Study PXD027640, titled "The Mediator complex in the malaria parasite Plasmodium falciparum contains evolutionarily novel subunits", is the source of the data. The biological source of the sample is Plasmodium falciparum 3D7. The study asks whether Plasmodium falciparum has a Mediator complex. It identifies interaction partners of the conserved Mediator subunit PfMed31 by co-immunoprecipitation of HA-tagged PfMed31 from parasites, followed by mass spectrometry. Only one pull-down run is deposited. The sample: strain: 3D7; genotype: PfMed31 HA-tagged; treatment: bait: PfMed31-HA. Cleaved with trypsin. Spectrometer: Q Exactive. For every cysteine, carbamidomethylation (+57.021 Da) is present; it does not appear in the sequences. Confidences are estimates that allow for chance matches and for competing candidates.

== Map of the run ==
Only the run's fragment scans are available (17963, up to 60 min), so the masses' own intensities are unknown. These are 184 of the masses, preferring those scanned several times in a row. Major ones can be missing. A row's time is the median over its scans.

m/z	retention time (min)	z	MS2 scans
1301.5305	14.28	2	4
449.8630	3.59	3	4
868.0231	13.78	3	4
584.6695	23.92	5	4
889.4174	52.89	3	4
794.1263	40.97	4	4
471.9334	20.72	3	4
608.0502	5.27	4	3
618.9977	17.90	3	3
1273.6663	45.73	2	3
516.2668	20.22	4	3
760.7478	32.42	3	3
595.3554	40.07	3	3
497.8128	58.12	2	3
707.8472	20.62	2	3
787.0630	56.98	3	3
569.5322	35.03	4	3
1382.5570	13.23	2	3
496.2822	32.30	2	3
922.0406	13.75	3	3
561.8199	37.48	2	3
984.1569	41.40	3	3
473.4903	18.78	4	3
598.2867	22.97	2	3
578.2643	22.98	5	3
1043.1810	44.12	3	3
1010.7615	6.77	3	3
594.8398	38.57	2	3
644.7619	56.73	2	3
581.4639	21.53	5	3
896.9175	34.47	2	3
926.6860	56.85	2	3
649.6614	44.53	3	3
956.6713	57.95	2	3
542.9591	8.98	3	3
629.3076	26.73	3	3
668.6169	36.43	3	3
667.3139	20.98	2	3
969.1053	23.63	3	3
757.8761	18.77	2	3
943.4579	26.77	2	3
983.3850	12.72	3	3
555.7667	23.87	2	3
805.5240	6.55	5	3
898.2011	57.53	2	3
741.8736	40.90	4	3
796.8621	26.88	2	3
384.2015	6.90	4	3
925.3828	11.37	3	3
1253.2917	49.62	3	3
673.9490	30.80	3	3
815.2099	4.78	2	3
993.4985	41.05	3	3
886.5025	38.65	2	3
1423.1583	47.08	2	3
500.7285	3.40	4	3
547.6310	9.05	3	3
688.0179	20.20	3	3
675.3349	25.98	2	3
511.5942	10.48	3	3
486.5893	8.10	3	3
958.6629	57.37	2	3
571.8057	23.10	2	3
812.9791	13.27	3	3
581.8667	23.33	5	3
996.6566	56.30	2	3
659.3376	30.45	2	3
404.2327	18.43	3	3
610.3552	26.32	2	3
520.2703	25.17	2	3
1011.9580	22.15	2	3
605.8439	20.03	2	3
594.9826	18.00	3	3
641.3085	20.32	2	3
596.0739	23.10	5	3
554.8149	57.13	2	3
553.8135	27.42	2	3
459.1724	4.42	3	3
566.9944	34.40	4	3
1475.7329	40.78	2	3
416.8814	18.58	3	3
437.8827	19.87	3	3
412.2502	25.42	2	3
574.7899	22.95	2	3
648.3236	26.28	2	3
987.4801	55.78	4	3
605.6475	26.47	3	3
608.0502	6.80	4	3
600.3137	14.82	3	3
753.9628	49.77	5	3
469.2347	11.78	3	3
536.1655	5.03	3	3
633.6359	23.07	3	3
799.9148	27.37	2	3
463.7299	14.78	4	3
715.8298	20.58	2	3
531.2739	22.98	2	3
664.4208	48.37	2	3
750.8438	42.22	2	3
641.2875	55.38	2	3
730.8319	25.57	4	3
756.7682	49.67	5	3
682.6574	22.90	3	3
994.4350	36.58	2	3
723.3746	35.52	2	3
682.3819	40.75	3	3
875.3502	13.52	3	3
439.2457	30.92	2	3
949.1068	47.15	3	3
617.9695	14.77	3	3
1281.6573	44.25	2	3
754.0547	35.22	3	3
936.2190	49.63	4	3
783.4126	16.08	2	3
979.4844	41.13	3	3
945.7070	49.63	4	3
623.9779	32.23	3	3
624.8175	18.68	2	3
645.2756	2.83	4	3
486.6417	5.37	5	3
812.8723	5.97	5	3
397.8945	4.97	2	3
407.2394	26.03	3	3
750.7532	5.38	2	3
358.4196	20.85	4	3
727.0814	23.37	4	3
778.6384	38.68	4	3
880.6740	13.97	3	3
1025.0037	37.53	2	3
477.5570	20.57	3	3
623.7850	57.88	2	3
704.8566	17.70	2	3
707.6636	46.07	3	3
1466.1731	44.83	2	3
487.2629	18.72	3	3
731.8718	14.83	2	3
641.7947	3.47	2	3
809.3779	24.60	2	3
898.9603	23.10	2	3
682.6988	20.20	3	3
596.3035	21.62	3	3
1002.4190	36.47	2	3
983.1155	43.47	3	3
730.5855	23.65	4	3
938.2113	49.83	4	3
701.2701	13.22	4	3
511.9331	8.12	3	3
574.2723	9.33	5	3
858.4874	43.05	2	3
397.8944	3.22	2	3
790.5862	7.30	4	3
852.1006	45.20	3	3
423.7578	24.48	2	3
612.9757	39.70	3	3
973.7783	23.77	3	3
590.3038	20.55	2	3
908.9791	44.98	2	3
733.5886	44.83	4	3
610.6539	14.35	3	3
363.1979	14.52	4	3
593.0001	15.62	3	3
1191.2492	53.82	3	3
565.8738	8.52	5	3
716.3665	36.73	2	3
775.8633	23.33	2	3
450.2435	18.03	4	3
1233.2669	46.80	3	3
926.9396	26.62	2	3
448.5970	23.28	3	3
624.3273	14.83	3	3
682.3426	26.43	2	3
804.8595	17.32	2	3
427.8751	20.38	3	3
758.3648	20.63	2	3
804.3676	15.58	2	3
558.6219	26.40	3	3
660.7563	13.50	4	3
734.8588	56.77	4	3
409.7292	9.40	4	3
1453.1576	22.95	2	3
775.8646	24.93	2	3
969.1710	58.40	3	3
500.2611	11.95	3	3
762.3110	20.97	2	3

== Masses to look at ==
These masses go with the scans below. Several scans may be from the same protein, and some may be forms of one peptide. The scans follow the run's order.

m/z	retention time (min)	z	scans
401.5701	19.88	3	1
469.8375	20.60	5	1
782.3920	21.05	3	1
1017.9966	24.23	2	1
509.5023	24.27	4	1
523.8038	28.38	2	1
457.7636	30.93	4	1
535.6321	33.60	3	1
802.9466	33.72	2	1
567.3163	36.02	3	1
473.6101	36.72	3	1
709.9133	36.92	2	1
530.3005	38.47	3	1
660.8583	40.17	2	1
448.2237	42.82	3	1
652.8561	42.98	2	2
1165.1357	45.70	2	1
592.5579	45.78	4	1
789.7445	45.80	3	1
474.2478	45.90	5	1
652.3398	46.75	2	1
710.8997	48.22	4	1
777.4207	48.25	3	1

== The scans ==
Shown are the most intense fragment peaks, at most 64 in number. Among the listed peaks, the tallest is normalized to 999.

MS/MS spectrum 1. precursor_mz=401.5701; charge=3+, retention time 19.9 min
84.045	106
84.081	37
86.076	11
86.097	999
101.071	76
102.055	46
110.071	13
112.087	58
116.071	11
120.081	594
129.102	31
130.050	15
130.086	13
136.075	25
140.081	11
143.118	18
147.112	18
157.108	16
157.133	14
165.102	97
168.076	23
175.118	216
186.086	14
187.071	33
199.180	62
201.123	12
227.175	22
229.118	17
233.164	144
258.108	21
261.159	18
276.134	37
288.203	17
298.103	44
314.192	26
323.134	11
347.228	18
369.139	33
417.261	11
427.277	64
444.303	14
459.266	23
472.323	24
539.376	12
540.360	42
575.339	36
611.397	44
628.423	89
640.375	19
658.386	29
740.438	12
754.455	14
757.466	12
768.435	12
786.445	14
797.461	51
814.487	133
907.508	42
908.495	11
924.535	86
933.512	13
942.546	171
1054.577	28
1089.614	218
Proposed peptides:
#1 IFQGEALLRR, probability 99%
From: 40S ribosomal protein S9, putative (PF3D7_0520000, Q8I3R0)
Ion assignments:
m/z 84.045: E-H2O immonium
m/z 86.097: L/I immonium
m/z 101.071: Q immonium
m/z 102.055: E immonium
m/z 112.087: R-NH3 immonium
m/z 120.081: F immonium
m/z 157.108: y1-H2O
m/z 175.118: y1
m/z 186.086: internal QG
m/z 187.071: internal GE
m/z 199.180: internal LL-CO
m/z 227.175: internal LL
m/z 233.164: a2
m/z 258.108: internal GEA
m/z 261.159: b2
m/z 276.134: internal FQ
m/z 314.192: y2-NH3
m/z 427.277: y3-NH3
m/z 444.303: y3
m/z 539.376: y4-H2O
m/z 540.360: y4-NH3
m/z 611.397: y5-NH3
m/z 628.423: y5
m/z 740.438: y6-NH3
m/z 757.466: y6
m/z 797.461: y7-NH3
m/z 814.487: y7
m/z 924.535: y8-H2O
m/z 942.546: y8
m/z 1089.614: y9

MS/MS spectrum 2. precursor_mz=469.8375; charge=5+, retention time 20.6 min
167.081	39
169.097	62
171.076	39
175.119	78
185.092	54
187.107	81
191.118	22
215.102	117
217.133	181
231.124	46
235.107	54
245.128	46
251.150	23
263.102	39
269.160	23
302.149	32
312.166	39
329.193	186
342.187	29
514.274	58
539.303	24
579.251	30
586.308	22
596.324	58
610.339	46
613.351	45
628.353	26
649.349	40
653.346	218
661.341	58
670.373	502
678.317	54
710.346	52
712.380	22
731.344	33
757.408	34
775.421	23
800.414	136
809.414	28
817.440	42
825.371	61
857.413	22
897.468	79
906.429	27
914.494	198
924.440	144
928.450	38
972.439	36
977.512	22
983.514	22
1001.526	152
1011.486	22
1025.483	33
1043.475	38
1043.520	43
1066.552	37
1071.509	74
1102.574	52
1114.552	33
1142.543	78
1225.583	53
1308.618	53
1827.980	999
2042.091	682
Proposed peptides:
#1 VDSEKHIDFATTSPFGGARPGR, probability 99%
From: 40S ribosomal protein S9, putative (PF3D7_0520000, Q8I3R0)
Ion assignments:
m/z 167.081: internal SP-H2O
m/z 175.119: y1
m/z 185.092: internal SP
m/z 187.107: a2
m/z 215.102: b2
m/z 217.133: internal PF-CO
m/z 235.107: internal DF-CO
m/z 245.128: internal PF
m/z 251.150: internal HI
m/z 263.102: internal DF
m/z 302.149: internal PFG
m/z 312.166: y3-NH3
m/z 329.193: y3
m/z 342.187: internal GGAR
m/z 539.303: y5-NH3
m/z 586.308: internal PFGGAR
m/z 596.324: y6-NH3
m/z 613.351: y6
m/z 653.346: y7-NH3
m/z 670.373: y7
m/z 678.317: b6-H2O
m/z 800.414: y8-NH3
m/z 809.414: b7
m/z 817.440: y8
m/z 897.468: y9-NH3
m/z 906.429: b8-H2O
m/z 914.494: y9
m/z 924.440: b8
m/z 983.514: y10-H2O
m/z 1001.526: y10
m/z 1043.520: a9
m/z 1071.509: b9
m/z 1102.574: y11
m/z 1114.552: y21-H2O 2+
m/z 1142.543: b10
m/z 1225.583: b11-H2O

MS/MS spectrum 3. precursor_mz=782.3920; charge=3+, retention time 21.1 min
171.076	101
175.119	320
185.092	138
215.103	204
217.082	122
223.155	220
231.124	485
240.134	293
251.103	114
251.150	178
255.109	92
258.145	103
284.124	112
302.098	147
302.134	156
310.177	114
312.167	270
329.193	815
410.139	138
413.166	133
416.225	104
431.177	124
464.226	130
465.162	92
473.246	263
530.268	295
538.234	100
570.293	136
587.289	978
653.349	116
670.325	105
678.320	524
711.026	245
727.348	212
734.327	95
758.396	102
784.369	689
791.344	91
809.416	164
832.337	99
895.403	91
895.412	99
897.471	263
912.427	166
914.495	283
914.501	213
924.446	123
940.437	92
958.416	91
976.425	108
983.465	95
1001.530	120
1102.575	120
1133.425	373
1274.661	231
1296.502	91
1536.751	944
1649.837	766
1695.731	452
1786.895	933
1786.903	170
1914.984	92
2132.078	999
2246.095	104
Same neutral mass as scan 2, at another charge and at about the same time. The peaks in common include scan 2's b2, b7, b8, y1, y3, y9, y10 and y11.
Proposed peptides:
#1 VDSEKHIDFATTSPFGGARPGR, probability 99%
From: 40S ribosomal protein S9, putative (PF3D7_0520000, Q8I3R0)
Ion assignments:
m/z 175.119: y1
m/z 185.092: internal SP
m/z 215.103: b2
m/z 217.082: internal SE
m/z 223.155: internal HI-CO
m/z 240.134: internal EK-H2O
m/z 251.150: internal HI
m/z 258.145: internal EK
m/z 284.124: b3-H2O
m/z 302.134: b3
m/z 312.167: y3-NH3
m/z 329.193: y3
m/z 413.166: b4-H2O
m/z 431.177: b4
m/z 653.349: y7-NH3
m/z 678.320: b6-H2O
m/z 711.026: y20 3+
m/z 809.416: b7
m/z 897.471: y9-NH3
m/z 914.495: y9
m/z 924.446: b8
m/z 1001.530: y10
m/z 1102.575: y11
m/z 1274.661: y13
m/z 1536.751: y15
m/z 1649.837: y16
m/z 1786.895: y17
m/z 1914.984: y18
m/z 2246.095: y21
Likely co-fragmented peptide: KMYDMYGEDYAQGGM[Oxidation]GGGSPGR [z=3] - y4 416.225, y5 473.246, y6 530.268, b4 538.234, y7 587.289, y8 734.327, y9 791.344, b6 832.337, y11 976.425, b9 1133.425

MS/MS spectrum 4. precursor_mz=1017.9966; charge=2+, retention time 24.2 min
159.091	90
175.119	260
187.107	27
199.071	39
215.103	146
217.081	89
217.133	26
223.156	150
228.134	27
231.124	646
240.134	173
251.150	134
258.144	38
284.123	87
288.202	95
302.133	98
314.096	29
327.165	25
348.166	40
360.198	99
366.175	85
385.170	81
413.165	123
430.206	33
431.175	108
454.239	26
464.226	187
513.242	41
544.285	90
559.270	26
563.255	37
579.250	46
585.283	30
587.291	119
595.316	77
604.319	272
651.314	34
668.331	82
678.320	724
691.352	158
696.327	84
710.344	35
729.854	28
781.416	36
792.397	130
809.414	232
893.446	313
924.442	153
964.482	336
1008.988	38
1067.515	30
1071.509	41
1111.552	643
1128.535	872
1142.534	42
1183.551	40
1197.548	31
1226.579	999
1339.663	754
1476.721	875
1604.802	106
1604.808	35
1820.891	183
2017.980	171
Against scan 2, the neutral mass is about 310.17 Da lighter. The peaks in common include scan 2's b2, b7, b8, b9 and y1. Moved by the same mass: scan 2's y7 to 360.198 (y4 here), y9 to 604.319 (y6 here), y10 to 691.352 (y7 here), y11 to 792.397 (y8 here).
Proposed peptides:
#1 VDSEKHIDFATTSPFGGAR, probability 99%
From: 40S ribosomal protein S9, putative (PF3D7_0520000, Q8I3R0)
Ion assignments:
m/z 175.119: y1
m/z 187.107: a2
m/z 199.071: internal SE-H2O
m/z 215.103: b2
m/z 217.081: internal SE
m/z 223.156: internal HI-CO
m/z 240.134: internal EK-H2O
m/z 251.150: internal HI
m/z 258.144: internal EK
m/z 284.123: b3-H2O
m/z 302.133: b3
m/z 360.198: y4
m/z 366.175: internal HID
m/z 413.165: b4-H2O
m/z 430.206: internal PFGGA
m/z 431.175: b4
m/z 513.242: internal HIDF
m/z 559.270: b5
m/z 587.291: y6-NH3
m/z 604.319: y6
m/z 668.331: a6
m/z 678.320: b6-H2O
m/z 691.352: y7
m/z 696.327: b6
m/z 729.854: y14-H2O 2+
m/z 781.416: a7
m/z 792.397: y8
m/z 809.414: b7
m/z 893.446: y9
m/z 924.442: b8
m/z 964.482: y10
m/z 1008.988: precursor-H2O 2+
m/z 1071.509: b9
m/z 1111.552: y11
m/z 1226.579: y12
m/z 1339.663: y13
m/z 1476.721: y14
m/z 1604.808: y15
m/z 1820.891: y17

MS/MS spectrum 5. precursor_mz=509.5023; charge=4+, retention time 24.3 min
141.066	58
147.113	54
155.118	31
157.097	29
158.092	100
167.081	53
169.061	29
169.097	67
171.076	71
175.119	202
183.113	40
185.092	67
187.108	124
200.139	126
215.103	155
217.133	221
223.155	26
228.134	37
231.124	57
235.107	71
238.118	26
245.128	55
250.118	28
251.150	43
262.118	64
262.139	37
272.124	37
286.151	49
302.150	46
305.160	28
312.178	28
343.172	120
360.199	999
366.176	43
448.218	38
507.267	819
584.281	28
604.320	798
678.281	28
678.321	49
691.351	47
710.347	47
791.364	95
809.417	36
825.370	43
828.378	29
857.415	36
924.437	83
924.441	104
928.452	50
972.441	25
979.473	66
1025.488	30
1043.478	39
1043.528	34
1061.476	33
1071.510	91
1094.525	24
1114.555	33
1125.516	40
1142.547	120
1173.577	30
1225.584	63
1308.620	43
The same neutral mass as scan 4, in a different charge state and at about the same time. The peaks in common include that scan's b2, b7, b8, b9, y1, y4, y6 and y7.
Proposed peptides:
#1 VDSEKHIDFATTSPFGGAR, probability 99%
From: 40S ribosomal protein S9, putative (PF3D7_0520000, Q8I3R0)
Ion assignments:
m/z 157.097: internal SP-CO
m/z 158.092: y1-NH3
m/z 167.081: internal SP-H2O
m/z 175.119: y1
m/z 185.092: internal SP
m/z 187.108: a2
m/z 215.103: b2
m/z 217.133: internal PF-CO
m/z 223.155: internal HI-CO
m/z 245.128: internal PF
m/z 251.150: internal HI
m/z 262.118: internal FGG
m/z 286.151: y3-NH3
m/z 302.150: internal PFG
m/z 343.172: y4-NH3
m/z 360.199: y4
m/z 366.176: internal HID
m/z 507.267: y5
m/z 604.320: y6
m/z 678.321: b6-H2O
m/z 691.351: y7
m/z 809.417: b7
m/z 924.441: b8
m/z 1071.510: b9
m/z 1094.525: y11-NH3
m/z 1114.555: a10
m/z 1125.516: b10-NH3
m/z 1142.547: b10
m/z 1225.584: b11-H2O

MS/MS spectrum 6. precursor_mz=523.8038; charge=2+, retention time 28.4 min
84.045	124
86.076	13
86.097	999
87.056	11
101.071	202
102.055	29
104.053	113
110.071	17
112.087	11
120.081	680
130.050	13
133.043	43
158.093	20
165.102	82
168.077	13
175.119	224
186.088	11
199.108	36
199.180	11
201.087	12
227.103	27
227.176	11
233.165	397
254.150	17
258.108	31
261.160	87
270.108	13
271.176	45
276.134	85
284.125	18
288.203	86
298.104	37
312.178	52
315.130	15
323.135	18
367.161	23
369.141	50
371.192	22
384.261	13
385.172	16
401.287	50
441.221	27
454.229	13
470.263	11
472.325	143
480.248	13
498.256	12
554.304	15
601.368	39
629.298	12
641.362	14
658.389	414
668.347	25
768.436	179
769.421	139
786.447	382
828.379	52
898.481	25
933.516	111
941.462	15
Against scan 1, the neutral mass is about 156.10 Da lighter. Recurring here: scan 1's b2 and y1. Shifted by that mass: scan 1's y3 to 288.203 (y2 here), y5 to 472.325 (y4 here), y6 to 601.368 (y5 here), y7 to 658.389 (y6 here), y8 to 786.447 (y7 here).
Proposed peptides:
#1 IFQGEALLR, probability 99%
From: 40S ribosomal protein S9, putative (PF3D7_0520000, Q8I3R0)
Ion assignments:
m/z 84.045: E-H2O immonium
m/z 86.097: L/I immonium
m/z 101.071: Q immonium
m/z 102.055: E immonium
m/z 112.087: R-NH3 immonium
m/z 120.081: F immonium
m/z 158.093: y1-NH3
m/z 175.119: y1
m/z 186.088: internal QG
m/z 199.180: internal LL-CO
m/z 201.087: internal EA
m/z 227.176: internal LL
m/z 233.165: a2
m/z 258.108: internal GEA
m/z 261.160: b2
m/z 271.176: y2-NH3
m/z 276.134: internal FQ
m/z 288.203: y2
m/z 315.130: internal QGE
m/z 371.192: internal GEAL
m/z 384.261: y3-NH3
m/z 401.287: y3
m/z 472.325: y4
m/z 601.368: y5
m/z 629.298: b6-NH3
m/z 641.362: y6-NH3
m/z 658.389: y6
m/z 768.436: y7-H2O
m/z 769.421: y7-NH3
m/z 786.447: y7
m/z 933.516: y8
Likely co-fragmented peptide: MPEGTLICNLEHR [z=3] - y2 312.178, y3 441.221, y4 554.304, y5 668.347, y6 828.379, y7 941.462

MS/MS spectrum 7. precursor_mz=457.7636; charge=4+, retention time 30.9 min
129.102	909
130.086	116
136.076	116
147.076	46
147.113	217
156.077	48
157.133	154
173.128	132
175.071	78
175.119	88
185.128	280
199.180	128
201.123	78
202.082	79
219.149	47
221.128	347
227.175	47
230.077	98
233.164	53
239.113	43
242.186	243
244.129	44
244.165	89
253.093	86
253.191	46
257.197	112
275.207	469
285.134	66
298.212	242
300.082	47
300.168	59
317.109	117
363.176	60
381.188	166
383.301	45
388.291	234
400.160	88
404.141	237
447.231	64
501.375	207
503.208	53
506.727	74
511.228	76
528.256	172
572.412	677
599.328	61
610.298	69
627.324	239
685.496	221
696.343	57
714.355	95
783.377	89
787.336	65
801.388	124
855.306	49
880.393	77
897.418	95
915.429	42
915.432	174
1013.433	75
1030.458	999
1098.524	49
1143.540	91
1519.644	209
Proposed peptides:
#1 KDHFVSSNDLIALIKK, probability 99%
From: Thioredoxin 2 (TRX2, Q8IDP4)
Ion assignments:
m/z 129.102: y1-H2O
m/z 130.086: y1-NH3
m/z 147.076: internal SS-CO
m/z 147.113: y1
m/z 157.133: internal IA-CO
m/z 175.071: internal SS
m/z 185.128: internal IA
m/z 199.180: internal LI-CO
m/z 202.082: internal SN
m/z 227.175: internal LI
m/z 230.077: internal ND
m/z 242.186: internal IK
m/z 244.129: b2
m/z 253.093: internal DH
m/z 257.197: y2-H2O
m/z 275.207: y2
m/z 285.134: internal HF
m/z 298.212: internal LIA
m/z 317.109: internal SND
m/z 363.176: b3-H2O
m/z 381.188: b3
m/z 388.291: y3
m/z 400.160: internal DHF
m/z 404.141: internal SSND
m/z 501.375: y4
m/z 506.727: b9-H2O 2+
m/z 511.228: b4-NH3
m/z 528.256: b4
m/z 572.412: y5
m/z 599.328: a5
m/z 610.298: b5-NH3
m/z 627.324: b5
m/z 685.496: y6
m/z 696.343: b6-H2O
m/z 714.355: b6
m/z 783.377: b7-H2O
m/z 801.388: b7
m/z 897.418: b8-H2O
m/z 915.432: b8
m/z 1013.433: b9-NH3
m/z 1030.458: b9
m/z 1143.540: b10

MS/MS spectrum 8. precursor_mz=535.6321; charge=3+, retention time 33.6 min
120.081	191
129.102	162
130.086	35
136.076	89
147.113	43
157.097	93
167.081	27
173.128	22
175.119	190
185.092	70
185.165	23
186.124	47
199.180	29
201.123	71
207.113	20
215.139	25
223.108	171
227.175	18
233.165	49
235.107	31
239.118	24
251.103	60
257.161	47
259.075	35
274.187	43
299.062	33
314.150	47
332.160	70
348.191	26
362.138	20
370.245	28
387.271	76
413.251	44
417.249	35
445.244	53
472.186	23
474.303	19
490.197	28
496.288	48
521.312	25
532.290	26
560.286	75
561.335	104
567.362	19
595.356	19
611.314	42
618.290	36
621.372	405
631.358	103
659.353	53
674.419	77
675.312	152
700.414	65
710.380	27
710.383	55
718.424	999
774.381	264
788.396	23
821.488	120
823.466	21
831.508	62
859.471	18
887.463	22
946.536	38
Proposed peptides:
#1 VGKQM[Oxidation]VDIPSFLVR, probability 99%
From: 40S ribosomal protein S9, putative (PF3D7_0520000, Q8I3R0)
Ion assignments:
m/z 120.081: F immonium
m/z 129.102: a2
m/z 157.097: b2
m/z 167.081: internal PS-H2O
m/z 175.119: y1
m/z 185.092: internal PS
m/z 186.124: internal GK
m/z 207.113: internal SF-CO
m/z 235.107: internal SF
m/z 257.161: y2-NH3
m/z 274.187: y2
m/z 314.150: internal PSF-H2O
m/z 332.160: internal PSF
m/z 348.191: internal SFL
m/z 362.138: internal M[Oxidation]VD
m/z 370.245: y3-NH3
m/z 387.271: y3
m/z 413.251: b4
m/z 445.244: internal IPSF
m/z 490.197: internal QM[Oxidation]VD
m/z 496.288: b5-CH4SO
m/z 532.290: a5
m/z 560.286: b5
m/z 595.356: b6-CH4SO
m/z 621.372: y5
m/z 631.358: a6
m/z 659.353: b6
m/z 700.414: y6-H2O
m/z 710.383: b7-CH4SO
m/z 718.424: y6
m/z 774.381: b7
m/z 823.466: b8-CH4SO
m/z 831.508: y7
m/z 859.471: a8
m/z 887.463: b8
m/z 946.536: y8

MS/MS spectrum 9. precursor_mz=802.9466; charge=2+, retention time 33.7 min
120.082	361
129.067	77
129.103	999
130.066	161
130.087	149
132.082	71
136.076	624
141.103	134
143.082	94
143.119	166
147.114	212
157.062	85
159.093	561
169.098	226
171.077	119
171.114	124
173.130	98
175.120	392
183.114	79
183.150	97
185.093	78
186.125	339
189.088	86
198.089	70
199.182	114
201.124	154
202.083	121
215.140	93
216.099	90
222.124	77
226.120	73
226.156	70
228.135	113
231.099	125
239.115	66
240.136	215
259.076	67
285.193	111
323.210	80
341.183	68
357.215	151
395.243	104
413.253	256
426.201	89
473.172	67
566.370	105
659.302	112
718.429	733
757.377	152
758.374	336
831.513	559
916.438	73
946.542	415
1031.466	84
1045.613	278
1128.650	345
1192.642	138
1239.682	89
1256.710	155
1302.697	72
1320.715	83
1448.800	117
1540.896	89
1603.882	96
Same neutral mass as scan 8, in a different charge state and at about the same time. Recurring here: that scan's b4, y1, y6, y7 and y8.
Proposed peptides:
#1 VGKQM[Oxidation]VDIPSFLVR, probability 99%
From: 40S ribosomal protein S9, putative (PF3D7_0520000, Q8I3R0)
Ion assignments:
m/z 120.082: F immonium
m/z 129.103: a2
m/z 175.120: y1
m/z 285.193: b3
m/z 395.243: b4-H2O
m/z 413.253: b4
m/z 718.429: y6
m/z 831.513: y7
m/z 946.542: y8
m/z 1045.613: y9
m/z 1128.650: y10-CH4SO
m/z 1192.642: y10
m/z 1256.710: y11-CH4SO
m/z 1302.697: y11-H2O
m/z 1320.715: y11
m/z 1448.800: y12

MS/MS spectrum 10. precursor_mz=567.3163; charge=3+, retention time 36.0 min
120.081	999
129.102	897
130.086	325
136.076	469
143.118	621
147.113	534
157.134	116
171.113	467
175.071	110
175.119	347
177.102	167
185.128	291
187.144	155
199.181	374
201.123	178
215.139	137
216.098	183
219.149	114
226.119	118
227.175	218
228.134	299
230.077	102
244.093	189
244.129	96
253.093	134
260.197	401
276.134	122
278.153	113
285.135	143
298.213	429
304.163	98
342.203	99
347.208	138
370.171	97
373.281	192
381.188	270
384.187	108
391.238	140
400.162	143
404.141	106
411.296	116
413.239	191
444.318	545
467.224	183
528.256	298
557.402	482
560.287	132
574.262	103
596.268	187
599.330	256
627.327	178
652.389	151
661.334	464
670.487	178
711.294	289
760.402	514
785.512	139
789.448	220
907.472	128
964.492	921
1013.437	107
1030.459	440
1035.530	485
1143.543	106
Compared with scan 7, this peptide measures about 128.10 Da lighter. Shared peaks include scan 7's b2, b3, b4, b5, b9, b10 and y1. Moved by the same mass: scan 7's y3 to 260.197 (y2 here), y4 to 373.281 (y3 here), y5 to 444.318 (y4 here), y6 to 557.402 (y5 here).
Proposed peptides:
#1 KDHFVSSNDLIALIK, probability 99%
From: Thioredoxin 2 (TRX2, Q8IDP4)
Ion assignments:
m/z 120.081: F immonium
m/z 129.102: y1-H2O
m/z 130.086: y1-NH3
m/z 147.113: y1
m/z 187.144: y3 2+
m/z 226.119: b2-H2O
m/z 244.129: b2
m/z 260.197: y2
m/z 298.213: internal LIA
m/z 342.203: internal DLI
m/z 373.281: y3
m/z 381.188: b3
m/z 400.162: internal DHF
m/z 404.141: internal SSND
m/z 411.296: internal LIAL
m/z 413.239: internal DLIA
m/z 444.318: y4
m/z 528.256: b4
m/z 557.402: y5
m/z 599.330: a5
m/z 627.327: b5
m/z 670.487: y6
m/z 785.512: y7
m/z 1013.437: b9-NH3
m/z 1030.459: b9
m/z 1143.543: b10

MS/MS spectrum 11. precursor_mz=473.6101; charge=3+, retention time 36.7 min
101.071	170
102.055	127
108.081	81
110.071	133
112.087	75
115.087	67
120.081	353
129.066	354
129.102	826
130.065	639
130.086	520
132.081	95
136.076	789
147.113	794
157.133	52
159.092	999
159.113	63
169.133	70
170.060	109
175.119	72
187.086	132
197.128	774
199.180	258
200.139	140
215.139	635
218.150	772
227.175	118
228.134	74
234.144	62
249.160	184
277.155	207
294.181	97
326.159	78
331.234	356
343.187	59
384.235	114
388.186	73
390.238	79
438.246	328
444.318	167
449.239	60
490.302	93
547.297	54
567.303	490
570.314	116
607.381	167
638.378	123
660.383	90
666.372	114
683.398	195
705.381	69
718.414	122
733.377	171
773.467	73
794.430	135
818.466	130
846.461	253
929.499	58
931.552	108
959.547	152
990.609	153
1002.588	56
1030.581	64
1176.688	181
Proposed peptides:
#1 EIWRVQYLLAK, probability 99%
From: 40S ribosomal protein S9, putative (PF3D7_0520000, Q8I3R0)
Ion assignments:
m/z 101.071: Q immonium
m/z 102.055: a1
m/z 112.087: R-NH3 immonium
m/z 129.102: y1-H2O
m/z 130.086: y1-NH3
m/z 136.076: Y immonium
m/z 147.113: y1
m/z 159.092: W immonium
m/z 199.180: internal LL-CO
m/z 200.139: y2-H2O
m/z 215.139: a2
m/z 218.150: y2
m/z 227.175: internal LL
m/z 228.134: internal VQ
m/z 249.160: internal YL-CO
m/z 277.155: internal YL
m/z 331.234: y3
m/z 343.187: internal WR
m/z 384.235: internal RVQ
m/z 390.238: internal YLL
m/z 444.318: y4
m/z 547.297: internal RVQY
m/z 567.303: b4-H2O
m/z 570.314: internal WRVQ
m/z 607.381: y5
m/z 666.372: b5-H2O
m/z 718.414: y6-NH3
m/z 794.430: b6-H2O
m/z 990.609: y8
m/z 1176.688: y9

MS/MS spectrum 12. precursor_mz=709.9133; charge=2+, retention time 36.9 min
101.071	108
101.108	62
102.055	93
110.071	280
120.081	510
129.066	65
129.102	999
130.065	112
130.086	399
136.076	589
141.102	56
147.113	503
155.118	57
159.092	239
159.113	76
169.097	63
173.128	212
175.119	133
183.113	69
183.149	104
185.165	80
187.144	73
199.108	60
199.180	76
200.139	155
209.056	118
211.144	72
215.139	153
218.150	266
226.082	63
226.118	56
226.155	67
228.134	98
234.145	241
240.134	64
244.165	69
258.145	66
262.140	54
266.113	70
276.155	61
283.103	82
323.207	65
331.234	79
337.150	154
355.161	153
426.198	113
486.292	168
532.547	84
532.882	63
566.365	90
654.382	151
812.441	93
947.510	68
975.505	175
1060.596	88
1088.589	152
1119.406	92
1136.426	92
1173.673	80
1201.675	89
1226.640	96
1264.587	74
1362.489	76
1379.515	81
The same neutral mass as scan 11, at another charge and at about the same time. Shared peaks include that scan's y1, y2 and y3.
Proposed peptides:
#1 EIWRVQYLLAK, probability 99%
From: 40S ribosomal protein S9, putative (PF3D7_0520000, Q8I3R0)
Ion assignments:
m/z 101.071: Q immonium
m/z 101.108: K immonium
m/z 102.055: a1
m/z 129.102: y1-H2O
m/z 130.086: y1-NH3
m/z 136.076: Y immonium
m/z 147.113: y1
m/z 159.092: W immonium
m/z 200.139: y2-H2O
m/z 215.139: a2
m/z 218.150: y2
m/z 331.234: y3
m/z 812.441: b6
m/z 947.510: a7
m/z 975.505: b7
m/z 1060.596: a8
m/z 1088.589: b8
m/z 1173.673: a9
m/z 1201.675: b9

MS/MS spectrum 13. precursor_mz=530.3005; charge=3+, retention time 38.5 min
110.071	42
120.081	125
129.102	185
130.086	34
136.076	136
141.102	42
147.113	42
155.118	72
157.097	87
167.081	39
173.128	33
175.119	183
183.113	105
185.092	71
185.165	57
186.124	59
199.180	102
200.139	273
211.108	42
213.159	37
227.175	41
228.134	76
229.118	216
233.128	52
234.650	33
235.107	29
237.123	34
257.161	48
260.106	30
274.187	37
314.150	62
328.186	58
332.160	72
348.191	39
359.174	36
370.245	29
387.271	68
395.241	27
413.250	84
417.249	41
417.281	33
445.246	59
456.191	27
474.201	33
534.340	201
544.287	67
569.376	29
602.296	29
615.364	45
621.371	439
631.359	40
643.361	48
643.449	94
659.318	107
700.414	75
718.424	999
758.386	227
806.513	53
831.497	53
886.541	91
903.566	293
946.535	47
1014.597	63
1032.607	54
Relative to scan 8, this peptide measures about 15.99 Da lighter. Shared peaks include that scan's b2, b4, y1, y2, y3, y5, y6 and y8. Shifted by that mass: scan 8's b5 to 544.287, b6 to 643.361, b7 to 758.386.
Proposed peptides:
#1 VGKQMVDIPSFLVR, probability 99%
From: 40S ribosomal protein S9, putative (PF3D7_0520000, Q8I3R0)
Ion assignments:
m/z 120.081: F immonium
m/z 129.102: a2
m/z 157.097: b2
m/z 167.081: internal PS-H2O
m/z 175.119: y1
m/z 185.092: internal PS
m/z 185.165: internal LV-CO
m/z 186.124: internal GK
m/z 213.159: internal LV
m/z 229.118: internal DI
m/z 235.107: internal SF
m/z 257.161: y2-NH3
m/z 260.106: internal QM
m/z 274.187: y2
m/z 314.150: internal PSF-H2O
m/z 328.186: internal VDI
m/z 332.160: internal PSF
m/z 348.191: internal SFL
m/z 359.174: internal QMV
m/z 370.245: y3-NH3
m/z 387.271: y3
m/z 395.241: b4-H2O
m/z 413.250: b4
m/z 445.246: internal IPSF
m/z 474.201: internal QMVD
m/z 534.340: y4
m/z 544.287: b5
m/z 615.364: a6
m/z 621.371: y5
m/z 643.361: b6
m/z 700.414: y6-H2O
m/z 718.424: y6
m/z 758.386: b7
m/z 946.535: y8

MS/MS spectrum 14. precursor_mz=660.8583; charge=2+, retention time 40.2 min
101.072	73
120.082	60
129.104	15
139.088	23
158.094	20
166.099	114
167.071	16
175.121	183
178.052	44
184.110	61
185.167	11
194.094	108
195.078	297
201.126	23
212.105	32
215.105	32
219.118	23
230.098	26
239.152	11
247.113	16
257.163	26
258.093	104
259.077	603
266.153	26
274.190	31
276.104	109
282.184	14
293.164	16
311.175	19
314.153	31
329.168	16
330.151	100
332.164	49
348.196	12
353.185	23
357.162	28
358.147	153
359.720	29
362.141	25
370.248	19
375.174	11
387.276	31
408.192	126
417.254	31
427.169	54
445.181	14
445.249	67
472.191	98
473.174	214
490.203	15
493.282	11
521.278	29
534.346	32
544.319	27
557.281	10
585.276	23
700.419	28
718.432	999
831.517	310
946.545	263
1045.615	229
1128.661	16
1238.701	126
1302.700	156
Against scan 8, the neutral mass is about 284.17 Da lighter. The peaks in common include that scan's y1, y2, y3, y6, y7 and y8. Shifted by that mass: that scan's b6 to 375.174 (b3 here), b7 to 490.203 (b4 here).
Proposed peptides:
#1 QM[Oxidation]VDIPSFLVR, probability 90%
From: 40S ribosomal protein S9, putative (PF3D7_0520000, Q8I3R0)
Ion assignments:
m/z 101.072: a1
m/z 120.082: F immonium
m/z 158.094: y1-NH3
m/z 175.121: y1
m/z 212.105: b2-CH4SO
m/z 215.105: internal VD
m/z 219.118: internal M[Oxidation]V-CO
m/z 247.113: internal M[Oxidation]V
m/z 257.163: y2-NH3
m/z 258.093: b2-H2O
m/z 259.077: b2-NH3
m/z 274.190: y2
m/z 276.104: b2
m/z 311.175: b3-CH4SO
m/z 314.153: internal PSF-H2O
m/z 332.164: internal PSF
m/z 348.196: internal SFL
m/z 357.162: b3-H2O
m/z 358.147: b3-NH3
m/z 359.720: y6 2+
m/z 362.141: internal M[Oxidation]VD
m/z 370.248: y3-NH3
m/z 375.174: b3
m/z 387.276: y3
m/z 445.249: internal IPSF
m/z 472.191: b4-H2O
m/z 473.174: b4-NH3
m/z 490.203: b4
m/z 534.346: y4
m/z 544.319: internal PSFLV
m/z 585.276: b5-H2O
m/z 700.419: y6-H2O
m/z 718.432: y6
m/z 831.517: y7
m/z 946.545: y8
m/z 1045.615: y9

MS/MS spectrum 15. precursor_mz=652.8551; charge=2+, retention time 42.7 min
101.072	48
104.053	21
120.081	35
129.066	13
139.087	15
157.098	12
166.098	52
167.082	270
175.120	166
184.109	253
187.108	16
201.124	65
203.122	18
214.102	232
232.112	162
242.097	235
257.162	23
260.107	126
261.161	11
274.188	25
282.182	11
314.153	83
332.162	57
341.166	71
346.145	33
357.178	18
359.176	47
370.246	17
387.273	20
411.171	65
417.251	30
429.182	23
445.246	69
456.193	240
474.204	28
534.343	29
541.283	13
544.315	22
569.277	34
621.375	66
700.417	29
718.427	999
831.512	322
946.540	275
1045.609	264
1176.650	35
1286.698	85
Against scan 14, this peptide measures about 16.01 Da lighter. Recurring here: that scan's y1, y2, y3, y4, y6, y7, y8 and y9. Moved by the same mass: scan 14's b3 to 359.176, b4 to 474.204.
Proposed peptides:
#1 QMVDIPSFLVR, probability 99%
From: 40S ribosomal protein S9, putative (PF3D7_0520000, Q8I3R0)
Ion assignments:
m/z 101.072: a1
m/z 104.053: M immonium
m/z 120.081: F immonium
m/z 175.120: y1
m/z 232.112: a2
m/z 242.097: b2-H2O
m/z 257.162: y2-NH3
m/z 260.107: b2
m/z 261.161: internal FL
m/z 274.188: y2
m/z 314.153: internal PSF-H2O
m/z 332.162: internal PSF
m/z 341.166: b3-H2O
m/z 346.145: internal MVD
m/z 359.176: b3
m/z 370.246: y3-NH3
m/z 387.273: y3
m/z 445.246: internal IPSF
m/z 456.193: b4-H2O
m/z 474.204: b4
m/z 534.343: y4
m/z 544.315: internal PSFLV
m/z 569.277: b5-H2O
m/z 621.375: y5
m/z 700.417: y6-H2O
m/z 718.427: y6
m/z 831.512: y7
m/z 946.540: y8
m/z 1045.609: y9
m/z 1176.650: y10

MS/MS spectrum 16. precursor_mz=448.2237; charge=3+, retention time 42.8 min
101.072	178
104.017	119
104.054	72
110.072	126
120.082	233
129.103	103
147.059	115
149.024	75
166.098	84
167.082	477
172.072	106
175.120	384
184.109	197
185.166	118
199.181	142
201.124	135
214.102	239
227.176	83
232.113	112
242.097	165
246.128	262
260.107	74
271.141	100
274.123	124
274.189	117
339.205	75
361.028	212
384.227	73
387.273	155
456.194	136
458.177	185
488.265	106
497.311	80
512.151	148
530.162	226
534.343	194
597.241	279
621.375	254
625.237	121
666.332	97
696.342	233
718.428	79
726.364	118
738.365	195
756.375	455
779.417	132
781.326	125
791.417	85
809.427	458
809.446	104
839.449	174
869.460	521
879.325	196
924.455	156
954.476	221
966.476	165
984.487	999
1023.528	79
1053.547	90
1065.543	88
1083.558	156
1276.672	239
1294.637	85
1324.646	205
Relative to scan 15, the neutral mass is about 37.95 Da heavier. Shared peaks include scan 15's b2, y1, y2, y3, y4, y5 and y6. Moved by the same mass: scan 15's y8 to 984.487, y9 to 1083.558.
Proposed peptides:
#1 QMVDIPSFLVR + a potassium ion in place of a proton (+37.956 Da) (site open), probability 90%
From: 40S ribosomal protein S9, putative (PF3D7_0520000, Q8I3R0)
Ion assignments:
m/z 101.072: a1
m/z 104.054: M immonium
m/z 120.082: F immonium
m/z 175.120: y1
m/z 232.113: a2
m/z 242.097: b2-H2O
m/z 260.107: b2
m/z 274.189: y2
m/z 387.273: y3
m/z 534.343: y4
m/z 621.375: y5
m/z 718.428: y6
m/z 966.476: y8-H2O
m/z 984.487: y8
m/z 1083.558: y9

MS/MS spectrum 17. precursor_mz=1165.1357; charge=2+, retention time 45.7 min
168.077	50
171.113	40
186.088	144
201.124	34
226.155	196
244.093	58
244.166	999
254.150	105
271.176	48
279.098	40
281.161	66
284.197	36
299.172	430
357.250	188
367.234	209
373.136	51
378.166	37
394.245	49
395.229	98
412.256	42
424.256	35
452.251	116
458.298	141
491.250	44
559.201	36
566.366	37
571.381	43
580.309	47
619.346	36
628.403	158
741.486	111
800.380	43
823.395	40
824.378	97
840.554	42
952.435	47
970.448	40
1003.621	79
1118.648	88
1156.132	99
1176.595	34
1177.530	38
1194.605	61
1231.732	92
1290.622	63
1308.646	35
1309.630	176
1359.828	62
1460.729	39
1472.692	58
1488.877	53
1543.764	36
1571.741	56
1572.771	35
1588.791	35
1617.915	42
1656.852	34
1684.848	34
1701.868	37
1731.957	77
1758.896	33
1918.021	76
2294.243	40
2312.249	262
Proposed peptides:
#1 QGLLGENEEKLDYVLGLTLPK, probability 99%
From: 40S ribosomal protein S9, putative (PF3D7_0520000, Q8I3R0)
Ion assignments:
m/z 168.077: b2-H2O
m/z 171.113: internal GL
m/z 186.088: b2
m/z 226.155: y2-H2O
m/z 244.093: internal EN
m/z 244.166: y2
m/z 271.176: a3
m/z 279.098: internal DY
m/z 281.161: b3-H2O
m/z 284.197: internal GLL
m/z 299.172: b3
m/z 357.250: y3
m/z 373.136: internal ENE
m/z 378.166: internal DYV
m/z 394.245: b4-H2O
m/z 395.229: b4-NH3
m/z 412.256: b4
m/z 452.251: b5-NH3
m/z 458.298: y4
m/z 491.250: internal LDYV
m/z 571.381: y5
m/z 580.309: b6-H2O
m/z 628.403: y6
m/z 741.486: y7
m/z 823.395: b8-H2O
m/z 824.378: b8-NH3
m/z 840.554: y8
m/z 952.435: b9-H2O
m/z 970.448: b9
m/z 1003.621: y9
m/z 1118.648: y10
m/z 1156.132: precursor-H2O 2+
m/z 1194.605: b11-NH3
m/z 1231.732: y11
m/z 1308.646: b12-H2O
m/z 1309.630: b12-NH3
m/z 1359.828: y12
m/z 1472.692: b13-NH3
m/z 1488.877: y13
m/z 1588.791: b14
m/z 1617.915: y14
m/z 1684.848: b15-NH3
m/z 1701.868: b15
m/z 1731.957: y15
m/z 1758.896: b16
m/z 1918.021: y17

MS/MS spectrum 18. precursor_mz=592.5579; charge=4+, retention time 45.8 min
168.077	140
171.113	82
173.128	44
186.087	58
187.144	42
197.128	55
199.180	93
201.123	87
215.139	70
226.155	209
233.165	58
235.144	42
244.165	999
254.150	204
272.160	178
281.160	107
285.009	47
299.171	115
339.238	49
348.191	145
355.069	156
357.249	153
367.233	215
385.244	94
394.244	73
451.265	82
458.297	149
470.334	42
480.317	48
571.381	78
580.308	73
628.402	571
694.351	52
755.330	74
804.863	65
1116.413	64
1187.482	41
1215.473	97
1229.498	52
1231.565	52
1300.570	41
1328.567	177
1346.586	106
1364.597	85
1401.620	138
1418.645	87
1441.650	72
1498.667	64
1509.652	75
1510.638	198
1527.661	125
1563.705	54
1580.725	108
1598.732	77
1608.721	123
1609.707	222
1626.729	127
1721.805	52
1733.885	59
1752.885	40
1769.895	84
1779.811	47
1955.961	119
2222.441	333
Against scan 17, the neutral mass is about 37.95 Da heavier. The peaks in common include that scan's b2, b3, y2, y3, y4, y5 and y6. Moved by the same mass: scan 17's b14 to 1626.729, y17 to 1955.961.
Proposed peptides:
#1 QGLLGENEEKLDYVLGLTLPK plus a calcium ion in place of two protons (+37.947 Da), site not determined, probability 90%
From: 40S ribosomal protein S9, putative (PF3D7_0520000, Q8I3R0)
Ion assignments:
m/z 168.077: b2-H2O
m/z 171.113: internal GL
m/z 186.087: b2
m/z 187.144: internal LT-CO
m/z 197.128: internal LT-H2O
m/z 215.139: internal LT
m/z 226.155: y2-H2O
m/z 244.165: y2
m/z 254.150: internal GLT-H2O
m/z 272.160: internal GLT
m/z 281.160: b3-H2O
m/z 299.171: b3
m/z 339.238: y3-H2O
m/z 357.249: y3
m/z 385.244: internal LGLT
m/z 394.244: b4-H2O
m/z 451.265: b5-H2O
m/z 458.297: y4
m/z 571.381: y5
m/z 628.402: y6
m/z 755.330: b13-H2O 2+
m/z 804.863: b14-H2O 2+
m/z 1231.565: b11-H2O
m/z 1346.586: b12-H2O
m/z 1364.597: b12
m/z 1509.652: b13-H2O
m/z 1510.638: b13-NH3
m/z 1527.661: b13
m/z 1598.732: a14
m/z 1608.721: b14-H2O
m/z 1609.707: b14-NH3
m/z 1626.729: b14
m/z 1721.805: b15-H2O
m/z 1779.811: b16-NH3
m/z 1955.961: y17

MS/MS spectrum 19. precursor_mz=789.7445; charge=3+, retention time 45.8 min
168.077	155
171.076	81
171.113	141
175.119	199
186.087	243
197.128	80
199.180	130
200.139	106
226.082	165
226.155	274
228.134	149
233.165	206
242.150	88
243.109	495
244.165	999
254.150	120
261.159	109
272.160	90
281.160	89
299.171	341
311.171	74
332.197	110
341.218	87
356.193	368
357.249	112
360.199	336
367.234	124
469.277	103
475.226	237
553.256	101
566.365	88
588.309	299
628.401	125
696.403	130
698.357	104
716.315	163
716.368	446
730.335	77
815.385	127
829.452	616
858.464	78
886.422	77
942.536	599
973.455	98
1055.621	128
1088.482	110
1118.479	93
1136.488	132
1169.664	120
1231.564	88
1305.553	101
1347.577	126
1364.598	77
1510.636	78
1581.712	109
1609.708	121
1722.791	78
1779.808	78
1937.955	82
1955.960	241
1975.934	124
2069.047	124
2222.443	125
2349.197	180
Proposed peptides:
#1 QGLLGENEEKLDYVLGLTLPK + a potassium ion in place of a proton (+37.956 Da) (site open), probability 40%
From: 40S ribosomal protein S9, putative (PF3D7_0520000, Q8I3R0), if the peptide is right
Ion assignments:
m/z 168.077: b2-H2O
m/z 186.087: b2
m/z 226.155: y2-H2O
m/z 244.165: y2
m/z 254.150: internal GLT-H2O
m/z 272.160: internal GLT
m/z 281.160: b3-H2O
m/z 299.171: b3
m/z 341.218: internal GLLG
m/z 357.249: y3
m/z 469.277: b5
m/z 628.401: y6
m/z 1118.479: b10-H2O
m/z 1136.488: b10
m/z 1231.564: b11-H2O
m/z 1347.577: b12-NH3
m/z 1364.598: b12
m/z 1510.636: b13-NH3
m/z 1609.708: b14-NH3
m/z 1722.791: b15-NH3
m/z 1779.808: b16-NH3
m/z 1937.955: y17-H2O
m/z 1955.960: y17
m/z 2069.047: y18

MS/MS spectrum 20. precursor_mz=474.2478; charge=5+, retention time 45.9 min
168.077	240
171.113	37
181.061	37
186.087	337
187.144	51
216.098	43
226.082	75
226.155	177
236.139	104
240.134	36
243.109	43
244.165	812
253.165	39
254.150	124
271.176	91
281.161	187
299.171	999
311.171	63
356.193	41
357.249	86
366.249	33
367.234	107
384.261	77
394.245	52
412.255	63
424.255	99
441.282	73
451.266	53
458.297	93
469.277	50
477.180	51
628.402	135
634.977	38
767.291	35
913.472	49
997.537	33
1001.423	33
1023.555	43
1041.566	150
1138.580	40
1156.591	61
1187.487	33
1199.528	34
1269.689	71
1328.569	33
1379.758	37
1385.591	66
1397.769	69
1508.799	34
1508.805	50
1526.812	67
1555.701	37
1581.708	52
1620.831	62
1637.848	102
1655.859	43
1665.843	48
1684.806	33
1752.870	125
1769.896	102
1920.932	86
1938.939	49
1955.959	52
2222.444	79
The same neutral mass as scan 18, in a different charge state and at about the same time. A modification may sit on another residue here, which would move the fragments between the two sites. Shared peaks include that scan's b2, b3, y2, y3, y4, y6 and y17.
Proposed peptides:
#1 QGLLGENEEKLDYVLGLTLPK with a calcium ion in place of two protons (+37.947 Da); the site is not settled, probability 90%
From: 40S ribosomal protein S9, putative (PF3D7_0520000, Q8I3R0)
Ion assignments:
m/z 168.077: b2-H2O
m/z 171.113: internal GL
m/z 186.087: b2
m/z 226.155: y2-H2O
m/z 244.165: y2
m/z 271.176: a3
m/z 281.161: b3-H2O
m/z 299.171: b3
m/z 357.249: y3
m/z 384.261: a4
m/z 394.245: b4-H2O
m/z 412.255: b4
m/z 441.282: a5
m/z 451.266: b5-H2O
m/z 458.297: y4
m/z 469.277: b5
m/z 628.402: y6
m/z 1138.580: y10-H2O
m/z 1156.591: y10
m/z 1379.758: y12-H2O
m/z 1397.769: y12
m/z 1508.805: y13-H2O
m/z 1526.812: y13
m/z 1637.848: y14-H2O
m/z 1655.859: y14
m/z 1752.870: y15-NH3
m/z 1769.896: y15
m/z 1938.939: y17-NH3
m/z 1955.959: y17

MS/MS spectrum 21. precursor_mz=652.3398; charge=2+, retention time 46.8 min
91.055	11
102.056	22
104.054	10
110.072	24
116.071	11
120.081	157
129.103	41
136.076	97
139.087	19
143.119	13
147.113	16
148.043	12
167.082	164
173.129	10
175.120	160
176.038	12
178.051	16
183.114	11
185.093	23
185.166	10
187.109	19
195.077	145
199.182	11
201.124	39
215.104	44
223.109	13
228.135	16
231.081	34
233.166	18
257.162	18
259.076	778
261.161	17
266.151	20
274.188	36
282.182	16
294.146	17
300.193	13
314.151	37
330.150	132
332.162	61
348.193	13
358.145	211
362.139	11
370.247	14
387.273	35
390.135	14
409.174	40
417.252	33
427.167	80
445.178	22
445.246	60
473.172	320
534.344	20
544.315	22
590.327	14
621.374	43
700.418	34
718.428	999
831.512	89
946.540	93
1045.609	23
Compared with scan 14, the neutral mass is about 17.04 Da lighter. Recurring here: scan 14's y1, y2, y3, y4, y6, y7, y8 and y9. Moved by the same mass: scan 14's b3 to 358.145, b4 to 473.172.
Proposed peptides:
#1 [Gln->pyro-Glu]-QM[Oxidation]VDIPSFLVR, probability 99%
From: 40S ribosomal protein S9, putative (PF3D7_0520000, Q8I3R0)
Ion assignments:
m/z 104.054: M immonium
m/z 120.081: F immonium
m/z 167.082: internal PS-H2O
m/z 175.120: y1
m/z 185.093: internal PS
m/z 187.109: internal VD-CO
m/z 195.077: b2-CH4SO
m/z 215.104: internal VD
m/z 231.081: a2
m/z 233.166: internal FL-CO
m/z 257.162: y2-NH3
m/z 259.076: b2
m/z 261.161: internal FL
m/z 274.188: y2
m/z 294.146: b3-CH4SO
m/z 314.151: internal PSF-H2O
m/z 330.150: a3
m/z 332.162: internal PSF
m/z 348.193: internal SFL
m/z 358.145: b3
m/z 362.139: internal M[Oxidation]VD
m/z 370.247: y3-NH3
m/z 387.273: y3
m/z 409.174: b4-CH4SO
m/z 445.178: a4
m/z 445.246: internal IPSF
m/z 473.172: b4
m/z 534.344: y4
m/z 544.315: internal PSFLV
m/z 621.374: y5
m/z 700.418: y6-H2O
m/z 718.428: y6
m/z 831.512: y7
m/z 946.540: y8
m/z 1045.609: y9

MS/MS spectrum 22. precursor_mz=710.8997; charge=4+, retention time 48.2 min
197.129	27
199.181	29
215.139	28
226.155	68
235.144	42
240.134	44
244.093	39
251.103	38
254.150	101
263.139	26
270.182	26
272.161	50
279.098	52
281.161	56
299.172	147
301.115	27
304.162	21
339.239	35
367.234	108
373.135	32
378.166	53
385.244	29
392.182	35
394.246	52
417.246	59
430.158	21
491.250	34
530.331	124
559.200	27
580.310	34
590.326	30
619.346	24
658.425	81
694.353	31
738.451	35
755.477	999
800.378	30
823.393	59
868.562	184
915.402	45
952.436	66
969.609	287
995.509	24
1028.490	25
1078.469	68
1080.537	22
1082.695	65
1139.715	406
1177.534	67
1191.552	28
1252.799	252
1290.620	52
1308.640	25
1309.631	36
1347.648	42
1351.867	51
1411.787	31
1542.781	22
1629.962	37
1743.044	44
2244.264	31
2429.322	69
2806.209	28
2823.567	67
Relative to scan 17, this peptide measures about 511.31 Da heavier. Shared peaks include that scan's b3. Moved by the same mass: scan 17's y2 to 755.477 (y6 here), y3 to 868.562 (y7 here), y4 to 969.609 (y8 here), y5 to 1082.695 (y9 here), y6 to 1139.715 (y10 here).
Proposed peptides:
#1 QGLLGENEEKLDYVLGLTLPKLLER, probability 99%
From: 40S ribosomal protein S9, putative (PF3D7_0520000, Q8I3R0)
Ion assignments:
m/z 197.129: internal LT-H2O
m/z 215.139: internal LT
m/z 226.155: internal PK
m/z 235.144: internal YV-CO
m/z 244.093: internal EN
m/z 251.103: internal DY-CO
m/z 254.150: internal GLT-H2O
m/z 263.139: internal YV
m/z 270.182: internal VLG
m/z 272.161: internal GLT
m/z 279.098: internal DY
m/z 281.161: b3-H2O
m/z 299.172: b3
m/z 301.115: internal GEN
m/z 304.162: y2
m/z 339.239: internal LPK
m/z 373.135: internal ENE
m/z 378.166: internal DYV
m/z 385.244: internal LGLT
m/z 392.182: internal LDY
m/z 394.246: b4-H2O
m/z 417.246: y3
m/z 430.158: internal GENE
m/z 491.250: internal LDYV
m/z 530.331: y4
m/z 580.310: b6-H2O
m/z 658.425: y5
m/z 694.353: b7-H2O
m/z 738.451: y6-NH3
m/z 755.477: y6
m/z 823.393: b8-H2O
m/z 868.562: y7
m/z 952.436: b9-H2O
m/z 969.609: y8
m/z 1080.537: b10-H2O
m/z 1082.695: y9
m/z 1139.715: y10
m/z 1252.799: y11
m/z 1308.640: b12-H2O
m/z 1309.631: b12-NH3
m/z 1351.867: y12
m/z 1629.962: y14
m/z 1743.044: y15
m/z 2429.322: y21

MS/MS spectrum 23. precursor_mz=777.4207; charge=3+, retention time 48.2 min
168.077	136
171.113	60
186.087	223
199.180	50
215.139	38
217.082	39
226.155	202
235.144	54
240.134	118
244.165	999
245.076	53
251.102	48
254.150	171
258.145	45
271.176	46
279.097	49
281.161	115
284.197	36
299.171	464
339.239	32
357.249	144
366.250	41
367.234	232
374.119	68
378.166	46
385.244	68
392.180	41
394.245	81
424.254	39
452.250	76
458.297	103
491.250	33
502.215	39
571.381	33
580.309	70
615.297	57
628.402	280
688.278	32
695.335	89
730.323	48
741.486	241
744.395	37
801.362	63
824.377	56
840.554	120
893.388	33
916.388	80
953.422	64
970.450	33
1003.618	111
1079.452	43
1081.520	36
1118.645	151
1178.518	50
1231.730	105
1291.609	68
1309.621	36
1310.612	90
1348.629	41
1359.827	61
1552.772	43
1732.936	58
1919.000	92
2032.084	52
Compared with scan 17, this peptide measures about 0.98 Da heavier. Recurring here: that scan's y5, y6, y7, y8, y9, y10, y11 and y12. Moved by the same mass: scan 17's y15 to 1732.936, y17 to 1919.000.
Proposed peptides:
#1 QGLLGEN[Deamidated]EEKLDYVLGLTLPK, probability 85%
From: 40S ribosomal protein S9, putative (PF3D7_0520000, Q8I3R0)
Ion assignments:
m/z 168.077: b2-H2O
m/z 171.113: internal GL
m/z 186.087: b2
m/z 215.139: internal LT
m/z 217.082: internal EN[Deamidated]-CO
m/z 226.155: y2-H2O
m/z 240.134: internal EK-H2O
m/z 244.165: y2
m/z 245.076: internal EN[Deamidated]
m/z 251.102: internal DY-CO
m/z 258.145: internal EK
m/z 271.176: a3
m/z 279.097: internal DY
m/z 281.161: b3-H2O
m/z 284.197: internal GLL
m/z 299.171: b3
m/z 339.239: y3-H2O
m/z 357.249: y3
m/z 374.119: internal EN[Deamidated]E
m/z 378.166: internal DYV
m/z 385.244: internal LGLT
m/z 392.180: internal LDY
m/z 394.245: b4-H2O
m/z 452.250: b5-NH3
m/z 458.297: y4
m/z 491.250: internal LDYV
m/z 502.215: internal N[Deamidated]EEK
m/z 571.381: y5
m/z 580.309: b6-H2O
m/z 628.402: y6
m/z 695.335: b7-H2O
m/z 741.486: y7
m/z 824.377: b8-H2O
m/z 840.554: y8
m/z 953.422: b9-H2O
m/z 1003.618: y9
m/z 1081.520: b10-H2O
m/z 1118.645: y10
m/z 1231.730: y11
m/z 1309.621: b12-H2O
m/z 1310.612: b12-NH3
m/z 1359.827: y12
m/z 1732.936: y15
m/z 1919.000: y17
m/z 2032.084: y18

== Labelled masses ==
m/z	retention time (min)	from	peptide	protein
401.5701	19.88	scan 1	IFQGEALLRR	40S ribosomal protein S9, putative (Q8I3R0)
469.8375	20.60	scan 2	VDSEKHIDFATTSPFGGARPGR	40S ribosomal protein S9, putative (Q8I3R0)
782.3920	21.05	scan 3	VDSEKHIDFATTSPFGGARPGR	40S ribosomal protein S9, putative (Q8I3R0)
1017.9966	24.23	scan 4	VDSEKHIDFATTSPFGGAR	40S ribosomal protein S9, putative (Q8I3R0)
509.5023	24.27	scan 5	VDSEKHIDFATTSPFGGAR	40S ribosomal protein S9, putative (Q8I3R0)
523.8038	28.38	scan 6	IFQGEALLR	40S ribosomal protein S9, putative (Q8I3R0)
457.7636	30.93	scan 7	KDHFVSSNDLIALIKK	TRX2
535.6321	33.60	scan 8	VGKQM[Oxidation]VDIPSFLVR	40S ribosomal protein S9, putative (Q8I3R0)
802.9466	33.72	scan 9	VGKQM[Oxidation]VDIPSFLVR	40S ribosomal protein S9, putative (Q8I3R0)
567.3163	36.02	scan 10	KDHFVSSNDLIALIK	TRX2
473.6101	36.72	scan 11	EIWRVQYLLAK	40S ribosomal protein S9, putative (Q8I3R0)
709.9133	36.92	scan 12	EIWRVQYLLAK	40S ribosomal protein S9, putative (Q8I3R0)
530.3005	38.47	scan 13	VGKQMVDIPSFLVR	40S ribosomal protein S9, putative (Q8I3R0)
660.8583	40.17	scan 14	QM[Oxidation]VDIPSFLVR	40S ribosomal protein S9, putative (Q8I3R0)
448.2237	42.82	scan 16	QMVDIPSFLVR + a potassium ion in place of a proton (+37.956 Da) (site open)	40S ribosomal protein S9, putative (Q8I3R0)
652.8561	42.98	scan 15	QMVDIPSFLVR	40S ribosomal protein S9, putative (Q8I3R0)
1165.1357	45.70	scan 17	QGLLGENEEKLDYVLGLTLPK	40S ribosomal protein S9, putative (Q8I3R0)
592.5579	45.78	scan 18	QGLLGENEEKLDYVLGLTLPK, carrying a calcium ion in place of two protons (+37.947 Da) at an undetermined site	40S ribosomal protein S9, putative (Q8I3R0)
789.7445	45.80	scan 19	QGLLGENEEKLDYVLGLTLPK with a potassium ion in place of a proton (+37.956 Da) (unlocalised) (only a guess)	40S ribosomal protein S9, putative (Q8I3R0), if the peptide is right
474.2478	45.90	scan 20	QGLLGENEEKLDYVLGLTLPK with a calcium ion in place of two protons (+37.947 Da) (unlocalised)	40S ribosomal protein S9, putative (Q8I3R0)
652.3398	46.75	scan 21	[Gln->pyro-Glu]-QM[Oxidation]VDIPSFLVR	40S ribosomal protein S9, putative (Q8I3R0)
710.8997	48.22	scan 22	QGLLGENEEKLDYVLGLTLPKLLER	40S ribosomal protein S9, putative (Q8I3R0)
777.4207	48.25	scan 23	QGLLGEN[Deamidated]EEKLDYVLGLTLPK	40S ribosomal protein S9, putative (Q8I3R0)

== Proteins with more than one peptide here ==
- Scans 1, 2, 3, 4, 5, 6, 8, 9, 11, 12, 13, 14, 15, 16, 17, 18, 20, 21, 22 and 23: 9 peptides of 40S ribosomal protein S9, putative (PF3D7_0520000, Q8I3R0). These scans cover residues 41-51, 70-79, 83-107 and 136-171 of its 189 residues. Scan 19 may belong here too.
- Scans 7 and 10: 2 peptides of Thioredoxin 2 (TRX2, Q8IDP4). These scans cover residues 140-155 of its 157 residues.